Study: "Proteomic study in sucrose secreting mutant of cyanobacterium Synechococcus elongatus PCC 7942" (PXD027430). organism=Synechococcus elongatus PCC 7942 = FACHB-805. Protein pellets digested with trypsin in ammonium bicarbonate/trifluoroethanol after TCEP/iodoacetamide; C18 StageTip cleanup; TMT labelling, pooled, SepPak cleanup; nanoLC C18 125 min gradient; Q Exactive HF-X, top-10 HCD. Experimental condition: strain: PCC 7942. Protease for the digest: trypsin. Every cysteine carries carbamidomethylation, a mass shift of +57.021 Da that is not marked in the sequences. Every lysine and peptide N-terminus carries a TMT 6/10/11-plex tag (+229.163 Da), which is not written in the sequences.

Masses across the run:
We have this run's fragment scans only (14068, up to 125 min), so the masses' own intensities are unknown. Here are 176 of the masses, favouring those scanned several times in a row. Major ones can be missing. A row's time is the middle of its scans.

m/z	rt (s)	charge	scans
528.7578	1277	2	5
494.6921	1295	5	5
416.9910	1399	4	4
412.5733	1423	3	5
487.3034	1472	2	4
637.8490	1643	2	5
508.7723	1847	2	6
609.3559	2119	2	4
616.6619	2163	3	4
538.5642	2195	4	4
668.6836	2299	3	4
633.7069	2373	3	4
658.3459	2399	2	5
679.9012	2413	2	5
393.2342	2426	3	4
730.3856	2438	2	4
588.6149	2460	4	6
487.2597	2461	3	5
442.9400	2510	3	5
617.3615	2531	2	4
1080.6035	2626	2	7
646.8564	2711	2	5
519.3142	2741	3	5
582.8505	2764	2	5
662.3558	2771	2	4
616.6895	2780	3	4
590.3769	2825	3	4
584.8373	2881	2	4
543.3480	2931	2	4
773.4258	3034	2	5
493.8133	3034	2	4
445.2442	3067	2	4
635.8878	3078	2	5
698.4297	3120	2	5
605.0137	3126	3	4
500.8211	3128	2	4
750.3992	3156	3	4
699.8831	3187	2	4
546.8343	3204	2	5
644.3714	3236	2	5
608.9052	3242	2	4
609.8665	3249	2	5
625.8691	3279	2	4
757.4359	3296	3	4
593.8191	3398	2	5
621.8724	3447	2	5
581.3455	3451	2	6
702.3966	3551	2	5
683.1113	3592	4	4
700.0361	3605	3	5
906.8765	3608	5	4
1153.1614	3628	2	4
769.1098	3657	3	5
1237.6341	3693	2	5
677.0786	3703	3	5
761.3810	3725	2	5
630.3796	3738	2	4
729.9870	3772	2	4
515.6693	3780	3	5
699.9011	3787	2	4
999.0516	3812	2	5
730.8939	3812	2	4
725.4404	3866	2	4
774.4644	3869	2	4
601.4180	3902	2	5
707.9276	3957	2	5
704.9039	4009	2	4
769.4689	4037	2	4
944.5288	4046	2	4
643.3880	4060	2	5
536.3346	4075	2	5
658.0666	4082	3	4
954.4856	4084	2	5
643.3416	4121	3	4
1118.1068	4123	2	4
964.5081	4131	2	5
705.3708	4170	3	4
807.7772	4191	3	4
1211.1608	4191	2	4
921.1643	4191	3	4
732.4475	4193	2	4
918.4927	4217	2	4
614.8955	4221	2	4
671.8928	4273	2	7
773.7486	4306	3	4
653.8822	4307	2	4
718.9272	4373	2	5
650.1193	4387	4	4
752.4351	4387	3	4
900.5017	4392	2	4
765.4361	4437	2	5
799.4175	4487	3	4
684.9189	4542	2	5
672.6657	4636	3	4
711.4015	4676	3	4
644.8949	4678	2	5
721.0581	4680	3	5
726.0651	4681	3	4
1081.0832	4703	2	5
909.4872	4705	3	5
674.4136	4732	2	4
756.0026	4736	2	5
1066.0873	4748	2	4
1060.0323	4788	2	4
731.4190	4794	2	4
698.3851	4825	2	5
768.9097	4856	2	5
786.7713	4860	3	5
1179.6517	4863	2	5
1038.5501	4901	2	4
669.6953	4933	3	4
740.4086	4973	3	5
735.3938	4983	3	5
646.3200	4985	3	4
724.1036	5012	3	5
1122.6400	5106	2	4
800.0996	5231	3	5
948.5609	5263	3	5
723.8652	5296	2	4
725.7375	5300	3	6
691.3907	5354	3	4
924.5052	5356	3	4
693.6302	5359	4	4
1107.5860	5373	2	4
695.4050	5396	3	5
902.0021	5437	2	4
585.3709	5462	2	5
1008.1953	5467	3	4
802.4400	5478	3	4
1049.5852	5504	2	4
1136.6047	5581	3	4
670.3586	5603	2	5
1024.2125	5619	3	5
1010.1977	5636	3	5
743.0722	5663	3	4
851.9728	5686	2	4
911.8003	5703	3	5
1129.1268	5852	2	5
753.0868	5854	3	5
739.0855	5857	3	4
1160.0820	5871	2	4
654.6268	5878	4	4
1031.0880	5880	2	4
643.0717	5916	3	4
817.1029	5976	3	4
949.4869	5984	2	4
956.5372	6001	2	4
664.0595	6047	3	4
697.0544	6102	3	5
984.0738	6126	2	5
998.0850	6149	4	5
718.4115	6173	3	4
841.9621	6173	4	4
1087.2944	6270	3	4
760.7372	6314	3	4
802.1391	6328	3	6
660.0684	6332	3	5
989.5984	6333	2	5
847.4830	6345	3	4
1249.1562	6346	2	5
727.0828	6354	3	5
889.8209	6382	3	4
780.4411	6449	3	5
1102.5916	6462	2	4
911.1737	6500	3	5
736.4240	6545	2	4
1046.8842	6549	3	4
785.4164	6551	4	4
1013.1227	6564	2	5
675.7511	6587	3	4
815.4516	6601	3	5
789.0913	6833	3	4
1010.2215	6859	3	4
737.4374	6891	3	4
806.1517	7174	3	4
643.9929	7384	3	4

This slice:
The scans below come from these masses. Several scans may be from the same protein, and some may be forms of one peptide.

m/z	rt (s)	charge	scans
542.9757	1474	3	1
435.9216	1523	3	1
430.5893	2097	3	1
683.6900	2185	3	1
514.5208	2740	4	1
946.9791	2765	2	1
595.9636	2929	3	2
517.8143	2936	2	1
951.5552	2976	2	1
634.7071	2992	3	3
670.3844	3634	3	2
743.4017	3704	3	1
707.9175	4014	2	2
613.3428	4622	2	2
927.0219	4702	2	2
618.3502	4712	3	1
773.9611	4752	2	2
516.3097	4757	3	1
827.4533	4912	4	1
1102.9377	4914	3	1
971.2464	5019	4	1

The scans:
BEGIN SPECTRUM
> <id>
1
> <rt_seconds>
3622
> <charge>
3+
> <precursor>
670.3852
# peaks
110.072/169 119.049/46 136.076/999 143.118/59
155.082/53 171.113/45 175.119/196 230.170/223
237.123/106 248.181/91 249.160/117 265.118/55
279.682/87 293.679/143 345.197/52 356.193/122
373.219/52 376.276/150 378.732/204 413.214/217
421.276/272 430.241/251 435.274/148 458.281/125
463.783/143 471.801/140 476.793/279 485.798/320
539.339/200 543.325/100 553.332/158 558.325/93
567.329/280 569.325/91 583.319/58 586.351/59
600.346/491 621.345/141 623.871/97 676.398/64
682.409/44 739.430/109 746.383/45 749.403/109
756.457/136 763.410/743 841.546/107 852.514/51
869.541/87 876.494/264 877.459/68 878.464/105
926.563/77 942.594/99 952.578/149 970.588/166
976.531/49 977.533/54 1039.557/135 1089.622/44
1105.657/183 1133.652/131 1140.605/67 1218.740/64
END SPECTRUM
Best hit: RAEIGLTYIYGIGPTR
P(correct): 99%
Annotated peaks: {"imm Y": 136.076, "int(IG-CO)": 143.118, "int(GP)": 155.082, "int(IG)": 171.113, "y1": 175.119, "tag ion": 230.170, "int(TY-CO)": 237.123, "int(TY)": 265.118, "b3++": 293.679, "y3-NH3": 356.193, "y3": 373.219, "b5++": 378.732, "y4-NH3": 413.214, "y4": 430.241, "b6++": 435.274, "b7-H2O++": 476.793, "b7++": 485.798, "y5": 543.325, "b8-H2O++": 558.325, "b8++": 567.329, "b3-NH3": 569.325, "y6-NH3": 583.319, "b3": 586.351, "y6": 600.346, "b9++": 623.871, "b4-NH3": 682.409, "b5-NH3": 739.430, "y7-NH3": 746.383, "b5": 756.457, "y7": 763.410, "a6": 841.546, "b6-NH3": 852.514, "b6": 869.541, "y8": 876.494, "a7": 942.594, "b7-H2O": 952.578, "b7": 970.588, "y9": 1039.557, "a8": 1105.657, "b8": 1133.652, "y10": 1140.605}

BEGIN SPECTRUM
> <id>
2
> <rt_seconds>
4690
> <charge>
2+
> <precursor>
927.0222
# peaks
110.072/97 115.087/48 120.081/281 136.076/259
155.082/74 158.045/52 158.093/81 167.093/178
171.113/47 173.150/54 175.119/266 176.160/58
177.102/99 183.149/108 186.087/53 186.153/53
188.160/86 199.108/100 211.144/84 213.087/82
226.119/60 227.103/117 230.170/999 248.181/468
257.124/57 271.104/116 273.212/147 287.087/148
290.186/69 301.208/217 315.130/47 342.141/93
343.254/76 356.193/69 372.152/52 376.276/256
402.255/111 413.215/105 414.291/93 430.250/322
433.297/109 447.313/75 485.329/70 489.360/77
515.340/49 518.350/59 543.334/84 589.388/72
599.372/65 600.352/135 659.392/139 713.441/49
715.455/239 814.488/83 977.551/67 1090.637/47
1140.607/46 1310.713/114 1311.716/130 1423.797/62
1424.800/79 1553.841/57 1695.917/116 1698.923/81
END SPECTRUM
Compared with scan 1, the neutral mass is about 156.10 Da lighter. Recurring here: that scan's y1 and y10. Shifted by that mass: that scan's b3 to 430.250 (b2 here), b5 to 600.352 (b4 here), b6 to 713.441 (b5 here), b7 to 814.488 (b6 here), b8 to 977.551 (b7 here).
Best hit: AEIGLTYIYGIGPTR
P(correct): 99%
Annotated peaks: {"imm Y": 136.076, "y1-NH3": 158.093, "y1": 175.119, "tag ion": 230.170, "a1": 273.212, "b1": 301.208, "y3-NH3": 356.193, "a2": 402.255, "y4-NH3": 413.215, "b2": 430.250, "a3": 515.340, "b3": 543.334, "b4": 600.352, "b5": 713.441, "b6": 814.488, "b7": 977.551, "b8": 1090.637, "y10": 1140.607, "b10": 1310.713, "b10 13C": 1311.716, "b11": 1423.797, "b11 13C": 1424.800}

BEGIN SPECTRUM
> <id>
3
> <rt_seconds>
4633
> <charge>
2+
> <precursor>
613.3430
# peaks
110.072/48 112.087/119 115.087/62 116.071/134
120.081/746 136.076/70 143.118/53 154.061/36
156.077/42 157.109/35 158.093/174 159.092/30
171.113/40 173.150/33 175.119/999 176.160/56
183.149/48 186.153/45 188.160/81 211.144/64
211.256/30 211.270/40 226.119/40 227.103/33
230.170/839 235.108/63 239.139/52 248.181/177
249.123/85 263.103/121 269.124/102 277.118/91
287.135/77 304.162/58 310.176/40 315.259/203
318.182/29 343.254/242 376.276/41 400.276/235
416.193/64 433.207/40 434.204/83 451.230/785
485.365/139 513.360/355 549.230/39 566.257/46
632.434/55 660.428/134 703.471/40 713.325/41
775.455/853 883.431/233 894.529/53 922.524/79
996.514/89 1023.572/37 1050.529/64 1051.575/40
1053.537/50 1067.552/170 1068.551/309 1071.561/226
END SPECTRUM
Best hit: LGLFDFER
P(correct): 99%
Annotated peaks: {"imm R-NH3": 112.087, "imm F": 120.081, "int(GL-CO)": 143.118, "y1-H2O": 157.109, "y1-NH3": 158.093, "int(GL)": 171.113, "y1": 175.119, "tag ion": 230.170, "int(FD-CO)": 235.108, "int(FE-CO)": 249.123, "int(FD)": 263.103, "int(FE)": 277.118, "y2-NH3": 287.135, "y2": 304.162, "a1": 315.259, "int(GLF)": 318.182, "b1": 343.254, "b2": 400.276, "int(GLFD)": 433.207, "y3-NH3": 434.204, "y3": 451.230, "a3": 485.365, "b3": 513.360, "y4-NH3": 549.230, "y4": 566.257, "a4": 632.434, "b4": 660.428, "y5": 713.325, "b5": 775.455, "y7": 883.431, "a6": 894.529, "b6": 922.524, "a7": 1023.572, "b7": 1051.575}

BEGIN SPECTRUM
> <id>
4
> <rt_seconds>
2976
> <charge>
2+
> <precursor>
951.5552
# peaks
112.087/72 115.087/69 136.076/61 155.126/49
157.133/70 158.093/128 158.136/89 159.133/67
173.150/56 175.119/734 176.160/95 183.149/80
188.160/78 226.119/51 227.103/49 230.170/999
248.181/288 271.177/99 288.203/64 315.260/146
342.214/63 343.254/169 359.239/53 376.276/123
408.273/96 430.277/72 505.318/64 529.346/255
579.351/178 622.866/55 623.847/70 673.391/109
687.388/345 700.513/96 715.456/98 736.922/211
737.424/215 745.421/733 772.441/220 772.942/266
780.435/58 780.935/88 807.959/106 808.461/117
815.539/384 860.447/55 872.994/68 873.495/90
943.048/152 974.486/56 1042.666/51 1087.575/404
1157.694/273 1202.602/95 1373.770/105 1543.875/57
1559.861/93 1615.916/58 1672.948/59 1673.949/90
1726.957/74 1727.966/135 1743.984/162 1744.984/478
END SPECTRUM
Best hit: IKDLNDSEVAALR
P(correct): 99%
Annotated peaks: {"imm R-NH3": 112.087, "y1-NH3": 158.093, "y1": 175.119, "tag ion": 230.170, "y2-NH3": 271.177, "y2": 288.203, "a1": 315.260, "y3-NH3": 342.214, "b1": 343.254, "y3": 359.239, "y4": 430.277, "y5": 529.346, "b6++": 579.351, "b7++": 622.866, "b8++": 687.388, "b2": 700.513, "b9++": 736.922, "b9++ 13C": 737.424, "y7": 745.421, "b10++": 772.441, "b10++ 13C": 772.942, "y12++": 780.435, "y12++ 13C": 780.935, "b11++": 807.959, "b11++ 13C": 808.461, "b3": 815.539, "y8": 860.447, "precursor-NH3++": 943.048, "y9": 974.486, "b5": 1042.666, "y10": 1087.575, "b6": 1157.694, "y11": 1202.602, "b8": 1373.770, "b10": 1543.875, "y12": 1559.861}

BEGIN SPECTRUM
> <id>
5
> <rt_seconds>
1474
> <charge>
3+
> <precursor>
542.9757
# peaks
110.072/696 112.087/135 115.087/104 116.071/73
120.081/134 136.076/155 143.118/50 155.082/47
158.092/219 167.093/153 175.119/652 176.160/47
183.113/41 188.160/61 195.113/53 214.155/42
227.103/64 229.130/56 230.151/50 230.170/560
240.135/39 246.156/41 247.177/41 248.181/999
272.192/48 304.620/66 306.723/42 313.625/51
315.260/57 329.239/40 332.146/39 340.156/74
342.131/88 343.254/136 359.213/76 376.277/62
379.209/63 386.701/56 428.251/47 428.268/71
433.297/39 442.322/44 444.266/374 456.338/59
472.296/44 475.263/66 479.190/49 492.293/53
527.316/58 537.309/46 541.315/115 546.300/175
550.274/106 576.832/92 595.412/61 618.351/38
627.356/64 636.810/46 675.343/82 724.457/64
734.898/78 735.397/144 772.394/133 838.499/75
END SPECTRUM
Best hit: LLRENPEATQAR
P(correct): 99%
Annotated peaks: {"imm R-NH3": 112.087, "y1-NH3": 158.092, "y1": 175.119, "y2-NH3": 229.130, "tag ion": 230.170, "y2": 246.156, "b3++": 306.723, "a1": 315.260, "b1": 343.254, "y7++": 386.701, "b5++": 428.268, "b2": 456.338, "y4": 475.263, "b7++": 541.315, "y5": 546.300, "b8++": 576.832, "b3-NH3": 595.412, "b9-H2O++": 618.351, "b9++": 627.356, "y6": 675.343, "b4-NH3": 724.457, "y7": 772.394, "b5-NH3": 838.499}

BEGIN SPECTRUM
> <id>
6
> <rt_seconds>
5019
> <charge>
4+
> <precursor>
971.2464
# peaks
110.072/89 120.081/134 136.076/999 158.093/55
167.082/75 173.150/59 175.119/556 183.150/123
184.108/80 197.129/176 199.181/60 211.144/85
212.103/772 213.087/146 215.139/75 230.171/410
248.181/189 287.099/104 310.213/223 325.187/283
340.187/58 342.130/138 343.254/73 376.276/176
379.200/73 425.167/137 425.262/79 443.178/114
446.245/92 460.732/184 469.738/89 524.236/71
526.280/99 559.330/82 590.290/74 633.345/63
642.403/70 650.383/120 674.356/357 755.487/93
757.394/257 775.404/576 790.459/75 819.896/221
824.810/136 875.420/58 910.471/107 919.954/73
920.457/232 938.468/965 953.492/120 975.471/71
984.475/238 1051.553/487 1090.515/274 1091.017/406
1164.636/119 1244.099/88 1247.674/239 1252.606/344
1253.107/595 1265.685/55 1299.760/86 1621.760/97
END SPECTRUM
Best hit: SELDTYLLTLPNLPDETVPLGSSEDENREIHR
P(correct): 99%
Annotated peaks: {"imm H": 110.072, "imm Y": 136.076, "y1-NH3": 158.093, "y1": 175.119, "int(LP-CO)": 183.150, "int(PN-CO)": 184.108, "int(VP)": 197.129, "int(LP)": 211.144, "int(PN)": 212.103, "int(PD)": 213.087, "int(LT)": 215.139, "tag ion": 230.171, "int(VPL)": 310.213, "int(LPN)": 325.187, "int(PDE)": 342.130, "y3": 425.262, "int(PDET)": 443.178, "b2": 446.245, "b3": 559.330, "b4": 674.356, "b5-H2O": 757.394, "b5": 775.404, "y14++": 819.896, "a6": 910.471, "y16++": 919.954, "b6-H2O": 920.457, "b6": 938.468, "y7": 953.492, "y17-H2O++": 975.471, "y17++": 984.475, "b7": 1051.553, "y19++": 1090.515, "y19++ 13C": 1091.017, "b8": 1164.636, "y22-NH3++": 1244.099, "b9-H2O": 1247.674, "y22++": 1252.606, "y22++ 13C": 1253.107, "b9": 1265.685, "y14-NH3": 1621.760}

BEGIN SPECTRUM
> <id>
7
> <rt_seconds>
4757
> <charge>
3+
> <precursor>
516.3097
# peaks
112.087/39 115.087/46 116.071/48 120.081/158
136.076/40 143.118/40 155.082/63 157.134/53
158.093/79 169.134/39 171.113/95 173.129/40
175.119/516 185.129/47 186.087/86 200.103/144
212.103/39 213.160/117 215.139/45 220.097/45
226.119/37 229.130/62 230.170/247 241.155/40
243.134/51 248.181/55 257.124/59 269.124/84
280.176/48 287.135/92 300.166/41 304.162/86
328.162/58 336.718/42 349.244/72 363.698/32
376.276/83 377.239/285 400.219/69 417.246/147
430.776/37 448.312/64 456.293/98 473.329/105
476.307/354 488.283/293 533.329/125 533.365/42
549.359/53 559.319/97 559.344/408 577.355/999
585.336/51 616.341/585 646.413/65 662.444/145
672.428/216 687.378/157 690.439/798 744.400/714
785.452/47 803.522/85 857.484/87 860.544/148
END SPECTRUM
Best hit: FVTLLGAGAALER
P(correct): 99%
Annotated peaks: {"imm R-NH3": 112.087, "imm F": 120.081, "int(LG-CO)": 143.118, "int(AL-CO)": 157.134, "y1-NH3": 158.093, "int(LG)": 171.113, "y1": 175.119, "int(AL)": 185.129, "int(GAG)": 186.087, "int(AGA)": 200.103, "int(TL)": 215.139, "tag ion": 230.170, "int(LE)": 243.134, "int(GAGA)": 257.124, "y2-NH3": 287.135, "y2": 304.162, "a1": 349.244, "y8-H2O++": 363.698, "b1": 377.239, "y3-NH3": 400.219, "y3": 417.246, "a2": 448.312, "b2": 476.307, "y4": 488.283, "a3": 549.359, "y5": 559.319, "b3-H2O": 559.344, "b3": 577.355, "y6": 616.341, "a4": 662.444, "b4-H2O": 672.428, "y7": 687.378, "b4": 690.439, "y8": 744.400, "b5": 803.522, "y9": 857.484, "b6": 860.544}

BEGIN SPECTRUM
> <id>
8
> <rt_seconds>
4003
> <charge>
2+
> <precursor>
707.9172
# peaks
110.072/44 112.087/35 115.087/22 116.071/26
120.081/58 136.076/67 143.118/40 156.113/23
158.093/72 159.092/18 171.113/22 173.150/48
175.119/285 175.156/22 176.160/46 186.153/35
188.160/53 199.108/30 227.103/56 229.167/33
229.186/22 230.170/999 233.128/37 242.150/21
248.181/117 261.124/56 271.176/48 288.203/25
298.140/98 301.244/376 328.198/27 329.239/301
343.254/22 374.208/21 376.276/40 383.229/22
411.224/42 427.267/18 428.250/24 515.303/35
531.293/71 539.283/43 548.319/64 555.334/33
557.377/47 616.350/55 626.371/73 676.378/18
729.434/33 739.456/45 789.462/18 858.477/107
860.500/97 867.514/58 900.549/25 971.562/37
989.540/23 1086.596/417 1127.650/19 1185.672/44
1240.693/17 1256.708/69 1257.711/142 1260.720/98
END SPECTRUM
Best hit: VPEALQPYLR
P(correct): 99%
Annotated peaks: {"imm R-NH3": 112.087, "imm Y": 136.076, "y1-NH3": 158.093, "y1": 175.119, "int(PE-CO)": 199.108, "int(PE)": 227.103, "tag ion": 230.170, "int(PY-CO)": 233.128, "int(LQ)": 242.150, "int(PY)": 261.124, "y2-NH3": 271.176, "y2": 288.203, "int(PEA)": 298.140, "a1": 301.244, "b1": 329.239, "int(PYL)": 374.208, "int(PEAL)": 411.224, "y4-NH3": 531.293, "int(PEALQ)": 539.283, "y4": 548.319, "b3": 555.334, "b4": 626.371, "y5": 676.378, "b5": 739.456, "y6": 789.462, "y7": 860.500, "b6": 867.514, "y8": 989.540, "y9": 1086.596}
Looks chimeric with: VGETIEIVGLR [z=2] - b3 515.303, y5 557.377, b4 616.350, b5 729.434, b6 858.477, y8 900.549, b7 971.562, b9 1127.650

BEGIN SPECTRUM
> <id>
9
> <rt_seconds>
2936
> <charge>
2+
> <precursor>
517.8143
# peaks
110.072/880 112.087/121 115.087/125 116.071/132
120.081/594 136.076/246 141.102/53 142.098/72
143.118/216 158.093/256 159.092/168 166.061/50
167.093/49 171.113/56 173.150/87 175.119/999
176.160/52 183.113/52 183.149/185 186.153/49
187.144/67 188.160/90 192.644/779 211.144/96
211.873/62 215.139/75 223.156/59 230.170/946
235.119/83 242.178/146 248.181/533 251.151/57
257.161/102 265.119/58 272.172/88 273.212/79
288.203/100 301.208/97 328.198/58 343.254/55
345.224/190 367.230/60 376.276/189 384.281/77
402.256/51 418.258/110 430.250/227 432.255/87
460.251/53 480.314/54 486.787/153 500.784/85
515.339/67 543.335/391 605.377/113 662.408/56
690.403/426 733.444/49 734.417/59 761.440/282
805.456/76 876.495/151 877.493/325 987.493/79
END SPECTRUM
Best hit: AELFAVR
P(correct): 99%
Annotated peaks: {"imm R-NH3": 112.087, "imm F": 120.081, "y1-NH3": 158.093, "y1": 175.119, "tag ion": 230.170, "y2-NH3": 257.161, "a1": 273.212, "b1": 301.208, "y3-NH3": 328.198, "y3": 345.224, "a2": 402.256, "b2": 430.250, "a3": 515.339, "b3": 543.335, "y5": 605.377, "a4": 662.408, "b4": 690.403, "a5": 733.444, "y6": 734.417, "b5": 761.440}

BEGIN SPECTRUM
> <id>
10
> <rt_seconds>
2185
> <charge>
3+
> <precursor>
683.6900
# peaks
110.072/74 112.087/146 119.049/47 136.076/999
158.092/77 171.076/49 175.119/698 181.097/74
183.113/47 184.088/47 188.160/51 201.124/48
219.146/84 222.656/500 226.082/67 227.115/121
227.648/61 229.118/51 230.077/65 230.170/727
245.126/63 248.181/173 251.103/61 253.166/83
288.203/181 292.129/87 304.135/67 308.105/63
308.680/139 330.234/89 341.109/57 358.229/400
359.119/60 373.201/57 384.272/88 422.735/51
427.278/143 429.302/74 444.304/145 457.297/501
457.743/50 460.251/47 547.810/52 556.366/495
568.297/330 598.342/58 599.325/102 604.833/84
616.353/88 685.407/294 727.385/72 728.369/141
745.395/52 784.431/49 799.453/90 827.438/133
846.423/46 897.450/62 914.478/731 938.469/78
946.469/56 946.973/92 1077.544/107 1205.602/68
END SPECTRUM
Best hit: QVVENDYQVEGDLRR
P(correct): 99%
Annotated peaks: {"imm R-NH3": 112.087, "imm Y": 136.076, "y1-NH3": 158.092, "y1": 175.119, "int(VE-CO)": 201.124, "y3++": 222.656, "int(VE)": 229.118, "int(ND)": 230.077, "tag ion": 230.170, "int(YQ)": 292.129, "y5++": 308.680, "a1": 330.234, "int(END-H2O)": 341.109, "b1": 358.229, "int(END)": 359.119, "y6++": 373.201, "y7++": 422.735, "y3-NH3": 427.278, "a2": 429.302, "y3": 444.304, "b2": 457.297, "b3": 556.366, "y9++": 568.297, "y5-H2O": 598.342, "y5-NH3": 599.325, "y5": 616.353, "b4": 685.407, "y6-H2O": 727.385, "y6-NH3": 728.369, "y6": 745.395, "b5": 799.453, "y7-NH3": 827.438, "y14++": 846.423, "b6-NH3": 897.450, "b6": 914.478, "b7": 1077.544, "b8": 1205.602}

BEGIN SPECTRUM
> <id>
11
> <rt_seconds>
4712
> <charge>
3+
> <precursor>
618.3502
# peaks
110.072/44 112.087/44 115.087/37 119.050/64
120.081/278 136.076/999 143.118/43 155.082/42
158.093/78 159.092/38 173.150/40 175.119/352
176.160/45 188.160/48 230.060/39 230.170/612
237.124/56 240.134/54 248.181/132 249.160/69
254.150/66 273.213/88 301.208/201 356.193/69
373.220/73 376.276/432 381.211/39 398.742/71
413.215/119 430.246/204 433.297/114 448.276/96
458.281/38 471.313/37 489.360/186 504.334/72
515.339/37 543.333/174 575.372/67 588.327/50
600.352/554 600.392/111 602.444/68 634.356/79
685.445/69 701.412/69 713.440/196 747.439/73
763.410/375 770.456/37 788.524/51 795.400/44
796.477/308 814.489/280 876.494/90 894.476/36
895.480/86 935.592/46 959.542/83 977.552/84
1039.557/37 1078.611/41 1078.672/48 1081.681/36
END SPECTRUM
The same neutral mass as scan 2, at another charge and at about the same time. Shared peaks include that scan's b1, b2, b3, b4, b5, b6, b7 and y1.
Best hit: AEIGLTYIYGIGPTR
P(correct): 99%
Annotated peaks: {"imm R-NH3": 112.087, "imm Y": 136.076, "int(GP)": 155.082, "y1-NH3": 158.093, "y1": 175.119, "tag ion": 230.170, "a1": 273.213, "b1": 301.208, "y3-NH3": 356.193, "y3": 373.220, "y4-NH3": 413.215, "b2": 430.246, "a3": 515.339, "b3": 543.333, "b4": 600.352, "a5": 685.445, "b5": 713.440, "y7": 763.410, "b6-H2O": 796.477, "b6": 814.489, "y8": 876.494, "b7-H2O": 959.542, "b7": 977.552, "y9": 1039.557}

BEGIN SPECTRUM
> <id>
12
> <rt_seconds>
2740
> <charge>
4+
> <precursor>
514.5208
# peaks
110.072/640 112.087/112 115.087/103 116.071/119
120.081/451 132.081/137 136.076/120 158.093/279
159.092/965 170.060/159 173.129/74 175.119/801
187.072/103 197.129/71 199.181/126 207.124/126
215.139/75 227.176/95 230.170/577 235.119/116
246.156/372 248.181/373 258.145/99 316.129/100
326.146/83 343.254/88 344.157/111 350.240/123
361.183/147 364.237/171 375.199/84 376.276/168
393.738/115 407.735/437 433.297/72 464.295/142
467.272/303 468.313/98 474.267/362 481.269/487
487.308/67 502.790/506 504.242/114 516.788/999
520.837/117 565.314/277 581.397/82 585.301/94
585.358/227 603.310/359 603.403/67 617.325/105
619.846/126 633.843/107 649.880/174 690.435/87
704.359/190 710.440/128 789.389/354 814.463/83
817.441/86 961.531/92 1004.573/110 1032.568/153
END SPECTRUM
Best hit: IREGEFAPHWEIGER
P(correct): 99%
Annotated peaks: {"imm H": 110.072, "imm R-NH3": 112.087, "imm F": 120.081, "y1-NH3": 158.093, "imm W": 159.092, "y1": 175.119, "int(EG)": 187.072, "int(PH-CO)": 207.124, "tag ion": 230.170, "int(PH)": 235.119, "int(WE)": 316.129, "b1": 343.254, "y3-NH3": 344.157, "y3": 361.183, "b5++": 407.735, "y4": 474.267, "b6++": 481.269, "b7++": 516.788, "b8++": 565.314, "y5-H2O": 585.301, "y5": 603.310, "b9++": 633.843, "y6": 789.389, "b5": 814.463, "b6": 961.531, "a7": 1004.573, "b7": 1032.568}
Looks chimeric with: RVLELSLEEAR [z=3] - y2 246.156, y3 375.199, y4 504.242, y5 617.325, y6 704.359, y7 817.441

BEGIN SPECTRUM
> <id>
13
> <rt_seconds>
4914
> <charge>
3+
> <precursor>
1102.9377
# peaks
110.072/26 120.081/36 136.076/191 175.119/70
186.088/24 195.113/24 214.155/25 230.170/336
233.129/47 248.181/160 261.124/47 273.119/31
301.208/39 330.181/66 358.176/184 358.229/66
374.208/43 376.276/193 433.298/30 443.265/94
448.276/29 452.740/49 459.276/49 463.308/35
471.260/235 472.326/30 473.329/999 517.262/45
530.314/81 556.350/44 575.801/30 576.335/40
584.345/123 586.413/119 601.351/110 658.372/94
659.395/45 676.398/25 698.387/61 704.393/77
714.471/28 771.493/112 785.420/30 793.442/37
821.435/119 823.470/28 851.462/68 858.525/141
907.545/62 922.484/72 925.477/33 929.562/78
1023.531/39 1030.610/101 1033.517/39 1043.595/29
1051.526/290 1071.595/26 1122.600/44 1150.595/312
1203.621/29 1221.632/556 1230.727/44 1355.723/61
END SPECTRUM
Best hit: QTAAGYTEVAPPYLINSASLTASGQLPK
P(correct): 99%
Annotated peaks: {"imm Y": 136.076, "int(GQ)": 186.088, "int(PP)": 195.113, "tag ion": 230.170, "int(PY-CO)": 233.129, "int(PY)": 261.124, "int(NSA)": 273.119, "int(PPY)": 358.176, "b1": 358.229, "int(PYL)": 374.208, "y1": 376.276, "b2": 459.276, "int(PPYL)": 471.260, "y2": 473.329, "b3": 530.314, "int(PPYLI)": 584.345, "y3": 586.413, "b4": 601.351, "b5": 658.372, "int(PPYLIN)": 698.387, "y4": 714.471, "y5": 771.493, "a6": 793.442, "b6": 821.435, "y6": 858.525, "b7": 922.484, "y7": 929.562, "a8": 1023.531, "y8": 1030.610, "b8-H2O": 1033.517, "y18++": 1043.595, "b8": 1051.526, "a9": 1122.600, "b9": 1150.595, "b10-H2O": 1203.621, "b10": 1221.632, "y10": 1230.727}
Looks chimeric with: AFQQFPGMYPYLASK [z=2] - b2 448.276, y2 463.308, b3 576.335, b4 704.393, b5 851.462, y6 907.545, y10 1355.723

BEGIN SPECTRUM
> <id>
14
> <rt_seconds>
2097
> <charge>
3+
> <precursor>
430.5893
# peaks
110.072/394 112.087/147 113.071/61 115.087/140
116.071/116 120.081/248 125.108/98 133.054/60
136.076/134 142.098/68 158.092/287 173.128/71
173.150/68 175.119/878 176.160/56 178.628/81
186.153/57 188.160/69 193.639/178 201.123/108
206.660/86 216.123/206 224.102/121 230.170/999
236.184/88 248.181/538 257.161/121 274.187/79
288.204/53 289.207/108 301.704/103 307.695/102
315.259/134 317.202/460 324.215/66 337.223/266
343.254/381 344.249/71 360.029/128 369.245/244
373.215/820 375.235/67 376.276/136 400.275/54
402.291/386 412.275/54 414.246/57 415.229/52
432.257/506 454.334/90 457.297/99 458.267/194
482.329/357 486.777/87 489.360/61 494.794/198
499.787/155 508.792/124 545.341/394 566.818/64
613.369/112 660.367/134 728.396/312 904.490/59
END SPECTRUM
Best hit: RLMDIGTVR
P(correct): 99%
Annotated peaks: {"imm R-NH3": 112.087, "y1-NH3": 158.092, "y1": 175.119, "b1++": 193.639, "tag ion": 230.170, "y2-NH3": 257.161, "y2": 274.187, "b4++": 373.215, "y3": 375.235, "y4-H2O": 414.246, "y4-NH3": 415.229, "y4": 432.257, "b6++": 458.267, "b2-NH3": 482.329, "b7-H2O++": 499.787, "b7++": 508.792, "y5": 545.341, "b3-NH3": 613.369, "y6": 660.367, "b4-NH3": 728.396, "y8": 904.490}

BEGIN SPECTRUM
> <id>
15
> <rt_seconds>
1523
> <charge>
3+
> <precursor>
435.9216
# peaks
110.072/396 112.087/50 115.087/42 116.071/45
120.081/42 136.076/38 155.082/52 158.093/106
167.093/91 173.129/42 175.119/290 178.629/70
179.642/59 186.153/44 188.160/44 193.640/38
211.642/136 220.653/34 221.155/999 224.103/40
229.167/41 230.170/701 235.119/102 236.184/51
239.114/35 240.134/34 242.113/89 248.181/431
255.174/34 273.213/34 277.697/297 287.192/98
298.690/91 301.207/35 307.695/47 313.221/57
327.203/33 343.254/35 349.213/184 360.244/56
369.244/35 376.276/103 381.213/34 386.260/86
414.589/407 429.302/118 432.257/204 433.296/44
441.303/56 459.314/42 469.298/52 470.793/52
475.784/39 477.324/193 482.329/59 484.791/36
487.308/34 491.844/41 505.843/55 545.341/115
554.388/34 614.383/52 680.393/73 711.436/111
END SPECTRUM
Relative to scan 14, this peptide measures about 16.00 Da heavier. Recurring here: scan 14's b1++, y1, y4 and y5. Shifted by that mass, divided by the ion's charge: scan 14's b4++ to 381.213.
Best hit: RLM(ox)DIGTVR
P(correct): 85%
Annotated peaks: {"imm R-NH3": 112.087, "y1-NH3": 158.093, "y1": 175.119, "b1++": 193.640, "tag ion": 230.170, "b4++": 381.213, "precursor-CH4SO+++": 414.589, "y4": 432.257, "b2-NH3": 482.329, "y5": 545.341}

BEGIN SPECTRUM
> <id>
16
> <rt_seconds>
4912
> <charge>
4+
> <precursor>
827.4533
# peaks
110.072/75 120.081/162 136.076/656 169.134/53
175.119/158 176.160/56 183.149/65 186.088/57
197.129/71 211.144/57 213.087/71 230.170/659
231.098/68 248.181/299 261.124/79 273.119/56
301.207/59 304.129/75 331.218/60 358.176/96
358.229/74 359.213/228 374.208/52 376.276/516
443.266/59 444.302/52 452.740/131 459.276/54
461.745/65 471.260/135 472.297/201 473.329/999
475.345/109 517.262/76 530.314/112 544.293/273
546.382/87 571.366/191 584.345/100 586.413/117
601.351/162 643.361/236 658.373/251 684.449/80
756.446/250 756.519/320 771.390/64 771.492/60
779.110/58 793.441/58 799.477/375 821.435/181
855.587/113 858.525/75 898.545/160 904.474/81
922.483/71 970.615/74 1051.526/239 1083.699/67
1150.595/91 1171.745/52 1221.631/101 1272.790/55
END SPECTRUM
The same neutral mass as scan 13, in a different charge state and at about the same time. Recurring here: scan 13's b8, b9, b10, y1, y2, y3, y5 and y6.
Best hit: QTAAGYTEVAPPYLINSASLTASGQLPK
P(correct): 99%
Annotated peaks: {"imm Y": 136.076, "tag ion": 230.170, "int(NSA)": 273.119, "int(PPY)": 358.176, "b1": 358.229, "int(PYL)": 374.208, "y1": 376.276, "b2": 459.276, "int(PPYL)": 471.260, "y2": 473.329, "b3": 530.314, "int(PPYLI)": 584.345, "y3": 586.413, "b4": 601.351, "b5": 658.373, "y5": 771.492, "a6": 793.441, "b6": 821.435, "y6": 858.525, "b7-H2O": 904.474, "b7": 922.483, "b8": 1051.526, "b9": 1150.595, "b10": 1221.631}
Looks chimeric with: EIVIDVPLAVK [z=2] - b2 472.297, y2 475.345, y3 546.382, b3 571.366, b4 684.449, y5 756.519, b5 799.477, y6 855.587, b6 898.545, y7 970.615, y8 1083.699

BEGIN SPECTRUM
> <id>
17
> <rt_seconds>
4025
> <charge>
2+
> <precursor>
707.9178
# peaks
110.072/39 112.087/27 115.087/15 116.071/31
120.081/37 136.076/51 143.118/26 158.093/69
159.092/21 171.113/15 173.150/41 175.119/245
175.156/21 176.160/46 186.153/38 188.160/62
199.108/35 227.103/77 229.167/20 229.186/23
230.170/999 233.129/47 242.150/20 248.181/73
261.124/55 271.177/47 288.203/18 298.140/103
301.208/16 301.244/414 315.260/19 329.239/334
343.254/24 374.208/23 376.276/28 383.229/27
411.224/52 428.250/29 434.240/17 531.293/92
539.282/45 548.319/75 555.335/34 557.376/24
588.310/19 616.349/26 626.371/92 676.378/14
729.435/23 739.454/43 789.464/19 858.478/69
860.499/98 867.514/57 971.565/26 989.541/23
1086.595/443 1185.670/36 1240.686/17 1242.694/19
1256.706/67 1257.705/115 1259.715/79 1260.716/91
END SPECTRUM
The same precursor as scan 8 and at about the same time. The peaks in common include that scan's y1, y2, y4, y5, y6, y7, y8 and y9.
Best hit: VPEALQPYLR
P(correct): 99%
Annotated peaks: {"imm R-NH3": 112.087, "imm Y": 136.076, "y1-NH3": 158.093, "y1": 175.119, "int(PE-CO)": 199.108, "int(PE)": 227.103, "tag ion": 230.170, "int(PY-CO)": 233.129, "int(LQ)": 242.150, "int(PY)": 261.124, "y2-NH3": 271.177, "y2": 288.203, "int(PEA)": 298.140, "a1": 301.244, "b1": 329.239, "int(PYL)": 374.208, "int(PEAL)": 411.224, "y3-NH3": 434.240, "y4-NH3": 531.293, "int(PEALQ)": 539.282, "y4": 548.319, "b3": 555.335, "b4": 626.371, "y5": 676.378, "b5": 739.454, "y6": 789.464, "y7": 860.499, "b6": 867.514, "y8": 989.541, "y9": 1086.595}

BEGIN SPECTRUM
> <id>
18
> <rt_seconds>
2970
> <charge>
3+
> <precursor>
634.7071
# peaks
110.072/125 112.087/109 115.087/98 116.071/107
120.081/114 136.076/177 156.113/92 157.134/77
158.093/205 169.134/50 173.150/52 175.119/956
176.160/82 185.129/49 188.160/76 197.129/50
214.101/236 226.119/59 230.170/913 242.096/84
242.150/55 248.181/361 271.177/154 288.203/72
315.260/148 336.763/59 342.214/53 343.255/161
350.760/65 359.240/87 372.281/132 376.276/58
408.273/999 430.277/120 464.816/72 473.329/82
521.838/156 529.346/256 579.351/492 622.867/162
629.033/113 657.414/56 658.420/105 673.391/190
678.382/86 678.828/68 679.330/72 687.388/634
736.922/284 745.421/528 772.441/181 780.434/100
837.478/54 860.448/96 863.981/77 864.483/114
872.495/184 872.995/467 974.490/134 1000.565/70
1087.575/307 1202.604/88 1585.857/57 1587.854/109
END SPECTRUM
Same neutral mass as scan 4, in a different charge state and at about the same time. The peaks in common include scan 4's y4, y5, y7, y8, y9, y10, y11 and y12++.
Best hit: IKDLNDSEVAALR
P(correct): 99%
Annotated peaks: {"imm R-NH3": 112.087, "int(AL-CO)": 157.134, "y1-NH3": 158.093, "y1": 175.119, "int(AL)": 185.129, "tag ion": 230.170, "int(VAA)": 242.150, "y2-NH3": 271.177, "y2": 288.203, "a1": 315.260, "y3-NH3": 342.214, "b1": 343.255, "b2++": 350.760, "y3": 359.240, "b3++": 408.273, "y4": 430.277, "b4++": 464.816, "b5++": 521.838, "y5": 529.346, "b6++": 579.351, "b7++": 622.867, "precursor-NH3+++": 629.033, "b8-H2O++": 678.382, "b8++": 687.388, "b9++": 736.922, "y7": 745.421, "b10++": 772.441, "y12++": 780.434, "y8": 860.448, "y9": 974.490, "y10": 1087.575, "y11": 1202.604}

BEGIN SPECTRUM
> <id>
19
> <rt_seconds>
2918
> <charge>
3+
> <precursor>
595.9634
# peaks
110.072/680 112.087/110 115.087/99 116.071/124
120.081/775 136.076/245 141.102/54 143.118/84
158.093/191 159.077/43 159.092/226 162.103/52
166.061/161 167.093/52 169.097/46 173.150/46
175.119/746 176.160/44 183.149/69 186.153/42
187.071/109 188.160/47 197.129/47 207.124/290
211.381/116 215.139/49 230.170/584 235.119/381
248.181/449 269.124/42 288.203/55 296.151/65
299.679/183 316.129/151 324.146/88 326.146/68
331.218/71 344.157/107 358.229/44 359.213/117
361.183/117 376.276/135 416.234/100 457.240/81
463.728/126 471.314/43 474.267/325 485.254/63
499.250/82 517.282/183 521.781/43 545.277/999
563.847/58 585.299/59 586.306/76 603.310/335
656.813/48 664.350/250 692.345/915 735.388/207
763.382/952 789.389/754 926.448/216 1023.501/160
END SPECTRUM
Against scan 12, the neutral mass is about 269.19 Da lighter. Recurring here: that scan's y1, y3, y4, y5 and y6. Shifted by that mass, divided by the ion's charge: scan 12's b5 to 545.277 (b3 here), b6 to 692.345 (b4 here), b7 to 763.382 (b5 here), b9++ to 499.250 (b7++ here).
Best hit: EGEFAPHWEIGER
P(correct): 99%
Annotated peaks: {"imm H": 110.072, "imm R-NH3": 112.087, "imm F": 120.081, "int(AP-CO)": 141.102, "y1-NH3": 158.093, "int(GE-CO)": 159.077, "imm W": 159.092, "int(AP)": 169.097, "y1": 175.119, "int(GE)": 187.071, "int(PH-CO)": 207.124, "tag ion": 230.170, "int(PH)": 235.119, "int(HW-CO)": 296.151, "int(WE)": 316.129, "int(HW)": 324.146, "a1": 331.218, "y3-NH3": 344.157, "b1": 359.213, "y3": 361.183, "b2": 416.234, "y4-NH3": 457.240, "y7++": 463.728, "y4": 474.267, "b7++": 499.250, "a3": 517.282, "b3": 545.277, "y5-H2O": 585.299, "y5": 603.310, "b9++": 656.813, "a4": 664.350, "b4": 692.345, "a5": 735.388, "b5": 763.382, "y6": 789.389, "y7": 926.448, "y8": 1023.501}

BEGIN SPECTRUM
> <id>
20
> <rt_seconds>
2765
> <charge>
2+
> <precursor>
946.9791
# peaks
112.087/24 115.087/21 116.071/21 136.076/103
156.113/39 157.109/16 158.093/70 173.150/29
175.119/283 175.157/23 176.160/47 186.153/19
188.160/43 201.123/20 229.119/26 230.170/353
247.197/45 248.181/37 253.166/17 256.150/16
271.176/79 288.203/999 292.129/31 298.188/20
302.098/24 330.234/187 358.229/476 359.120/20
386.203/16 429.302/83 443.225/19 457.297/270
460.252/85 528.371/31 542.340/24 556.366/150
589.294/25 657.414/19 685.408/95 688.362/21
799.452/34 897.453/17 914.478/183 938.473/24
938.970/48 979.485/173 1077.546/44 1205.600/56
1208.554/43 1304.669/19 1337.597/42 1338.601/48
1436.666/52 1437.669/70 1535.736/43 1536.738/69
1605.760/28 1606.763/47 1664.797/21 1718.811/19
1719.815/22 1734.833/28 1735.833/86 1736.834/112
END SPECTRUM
Relative to scan 10, this peptide measures about 156.10 Da lighter. Recurring here: that scan's b2, b3, b4, b5, b6, b7, b8 and y1. Moved by the same mass: that scan's y3 to 288.203 (y2 here), y5 to 460.252 (y4 here), y6 to 589.294 (y5 here).
Best hit: QVVENDYQVEGDLR
P(correct): 99%
Annotated peaks: {"imm R-NH3": 112.087, "imm Y": 136.076, "y1-H2O": 157.109, "y1-NH3": 158.093, "y1": 175.119, "int(VE-CO)": 201.123, "int(VE)": 229.119, "tag ion": 230.170, "y2-NH3": 271.176, "y2": 288.203, "int(YQ)": 292.129, "int(EGD)": 302.098, "a1": 330.234, "b1": 358.229, "int(END)": 359.120, "y3-NH3": 386.203, "a2": 429.302, "y4-NH3": 443.225, "b2": 457.297, "y4": 460.252, "a3": 528.371, "b3": 556.366, "y5": 589.294, "a4": 657.414, "b4": 685.408, "y6": 688.362, "b5": 799.452, "b6-NH3": 897.453, "b6": 914.478, "precursor-NH3++": 938.473, "precursor-NH3++ 13C": 938.970, "y8": 979.485, "b7": 1077.546, "b8": 1205.600, "y10": 1208.554, "b9": 1304.669, "y11": 1337.597, "y11 13C": 1338.601, "y12": 1436.666, "y12 13C": 1437.669, "y13": 1535.736, "y13 13C": 1536.738, "b12": 1605.760, "b12 13C": 1606.763}

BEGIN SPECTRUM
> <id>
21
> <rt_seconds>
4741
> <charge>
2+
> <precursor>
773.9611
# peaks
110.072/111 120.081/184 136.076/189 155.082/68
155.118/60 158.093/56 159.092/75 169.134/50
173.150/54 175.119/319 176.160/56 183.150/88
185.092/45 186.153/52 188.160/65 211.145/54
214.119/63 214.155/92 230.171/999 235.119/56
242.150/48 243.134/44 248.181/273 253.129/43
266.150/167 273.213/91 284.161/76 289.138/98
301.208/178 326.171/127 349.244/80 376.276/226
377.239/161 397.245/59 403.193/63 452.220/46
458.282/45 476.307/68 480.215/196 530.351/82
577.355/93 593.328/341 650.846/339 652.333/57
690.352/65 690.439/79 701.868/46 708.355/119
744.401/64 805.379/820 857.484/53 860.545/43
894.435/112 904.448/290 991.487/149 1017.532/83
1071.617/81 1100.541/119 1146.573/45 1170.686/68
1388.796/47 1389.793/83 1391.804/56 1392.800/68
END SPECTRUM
The same neutral mass as scan 7, at another charge and at about the same time. Shared peaks include that scan's b1, b2, b3, b4, b6, y1, y8 and y9.
Best hit: FVTLLGAGAALER
P(correct): 99%
Annotated peaks: {"imm F": 120.081, "y1-NH3": 158.093, "y1": 175.119, "tag ion": 230.171, "a1": 349.244, "b1": 377.239, "b2": 476.307, "b3": 577.355, "b4": 690.439, "y8": 744.401, "y9": 857.484, "b6": 860.545, "y11": 1071.617, "y12": 1170.686}

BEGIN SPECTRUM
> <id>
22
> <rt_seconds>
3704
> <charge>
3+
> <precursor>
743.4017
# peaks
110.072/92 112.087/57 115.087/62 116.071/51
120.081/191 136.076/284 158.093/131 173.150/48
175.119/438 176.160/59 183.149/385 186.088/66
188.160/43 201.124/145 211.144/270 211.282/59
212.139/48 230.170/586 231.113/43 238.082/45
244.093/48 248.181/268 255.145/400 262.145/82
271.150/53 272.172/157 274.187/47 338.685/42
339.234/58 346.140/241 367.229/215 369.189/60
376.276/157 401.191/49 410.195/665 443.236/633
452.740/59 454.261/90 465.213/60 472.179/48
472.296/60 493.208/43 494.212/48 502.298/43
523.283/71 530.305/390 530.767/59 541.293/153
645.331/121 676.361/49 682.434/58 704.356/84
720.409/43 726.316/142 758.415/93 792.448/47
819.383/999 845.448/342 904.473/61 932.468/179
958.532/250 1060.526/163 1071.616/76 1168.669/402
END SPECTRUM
Best hit: HSSYDIQPLLSLDQQVR
P(correct): 99%
Annotated peaks: {"imm H": 110.072, "imm R-NH3": 112.087, "imm Y": 136.076, "y1-NH3": 158.093, "y1": 175.119, "int(PL-CO)": 183.149, "int(LS)": 201.124, "int(PL)": 211.144, "tag ion": 230.170, "int(DQ)": 244.093, "b3-H2O++": 262.145, "b3++": 271.150, "y2": 274.187, "a1": 339.234, "b1": 367.229, "b5-H2O++": 401.191, "b5++": 410.195, "b2": 454.261, "b3-H2O": 523.283, "y4": 530.305, "b7++": 530.767, "b3": 541.293, "y5": 645.331, "a4": 676.361, "b4": 704.356, "y6": 758.415, "b5": 819.383, "y7": 845.448, "a6": 904.473, "b6": 932.468, "y8": 958.532, "b7": 1060.526, "y9": 1071.616, "y10": 1168.669}

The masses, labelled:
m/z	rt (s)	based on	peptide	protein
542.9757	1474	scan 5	LLRENPEATQAR	serS
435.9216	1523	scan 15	RLM(ox)DIGTVR	rpsM
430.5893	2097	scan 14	RLMDIGTVR	rpsM
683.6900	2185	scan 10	QVVENDYQVEGDLRR	rpsM
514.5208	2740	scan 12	IREGEFAPHWEIGER	serS
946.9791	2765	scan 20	QVVENDYQVEGDLR	rpsM
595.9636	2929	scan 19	EGEFAPHWEIGER	serS
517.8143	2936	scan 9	AELFAVR	chlD
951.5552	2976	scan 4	IKDLNDSEVAALR	rpsM
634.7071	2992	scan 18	IKDLNDSEVAALR	rpsM
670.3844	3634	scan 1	RAEIGLTYIYGIGPTR	rpsM
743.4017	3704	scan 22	HSSYDIQPLLSLDQQVR	serS
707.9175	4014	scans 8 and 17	VPEALQPYLR	serS
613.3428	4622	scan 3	LGLFDFER	serS
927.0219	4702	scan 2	AEIGLTYIYGIGPTR	rpsM
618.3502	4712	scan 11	AEIGLTYIYGIGPTR	rpsM
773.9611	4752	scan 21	FVTLLGAGAALER	serS
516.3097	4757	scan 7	FVTLLGAGAALER	serS
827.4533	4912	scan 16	QTAAGYTEVAPPYLINSASLTASGQLPK	serS
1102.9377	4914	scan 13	QTAAGYTEVAPPYLINSASLTASGQLPK	serS
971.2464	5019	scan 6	SELDTYLLTLPNLPDETVPLGSSEDENREIHR	serS

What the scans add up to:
- Scans 1, 2, 4, 10, 11, 14, 15, 18 and 20: 6 peptides of Small ribosomal subunit protein uS13 (rpsM, Q31L28). These scans cover residues 14-29, 45-72 and 80-88 of its 125 residues.
- Scans 3, 5, 6, 7, 8, 12, 13, 16, 17, 19, 21 and 22: 9 peptides of Serine--tRNA ligase (serS, Q8GMR7). These scans cover residues 6-17, 22-38, 99-130, 136-158, 167-179, 189-216 and 412-421 of its 428 residues.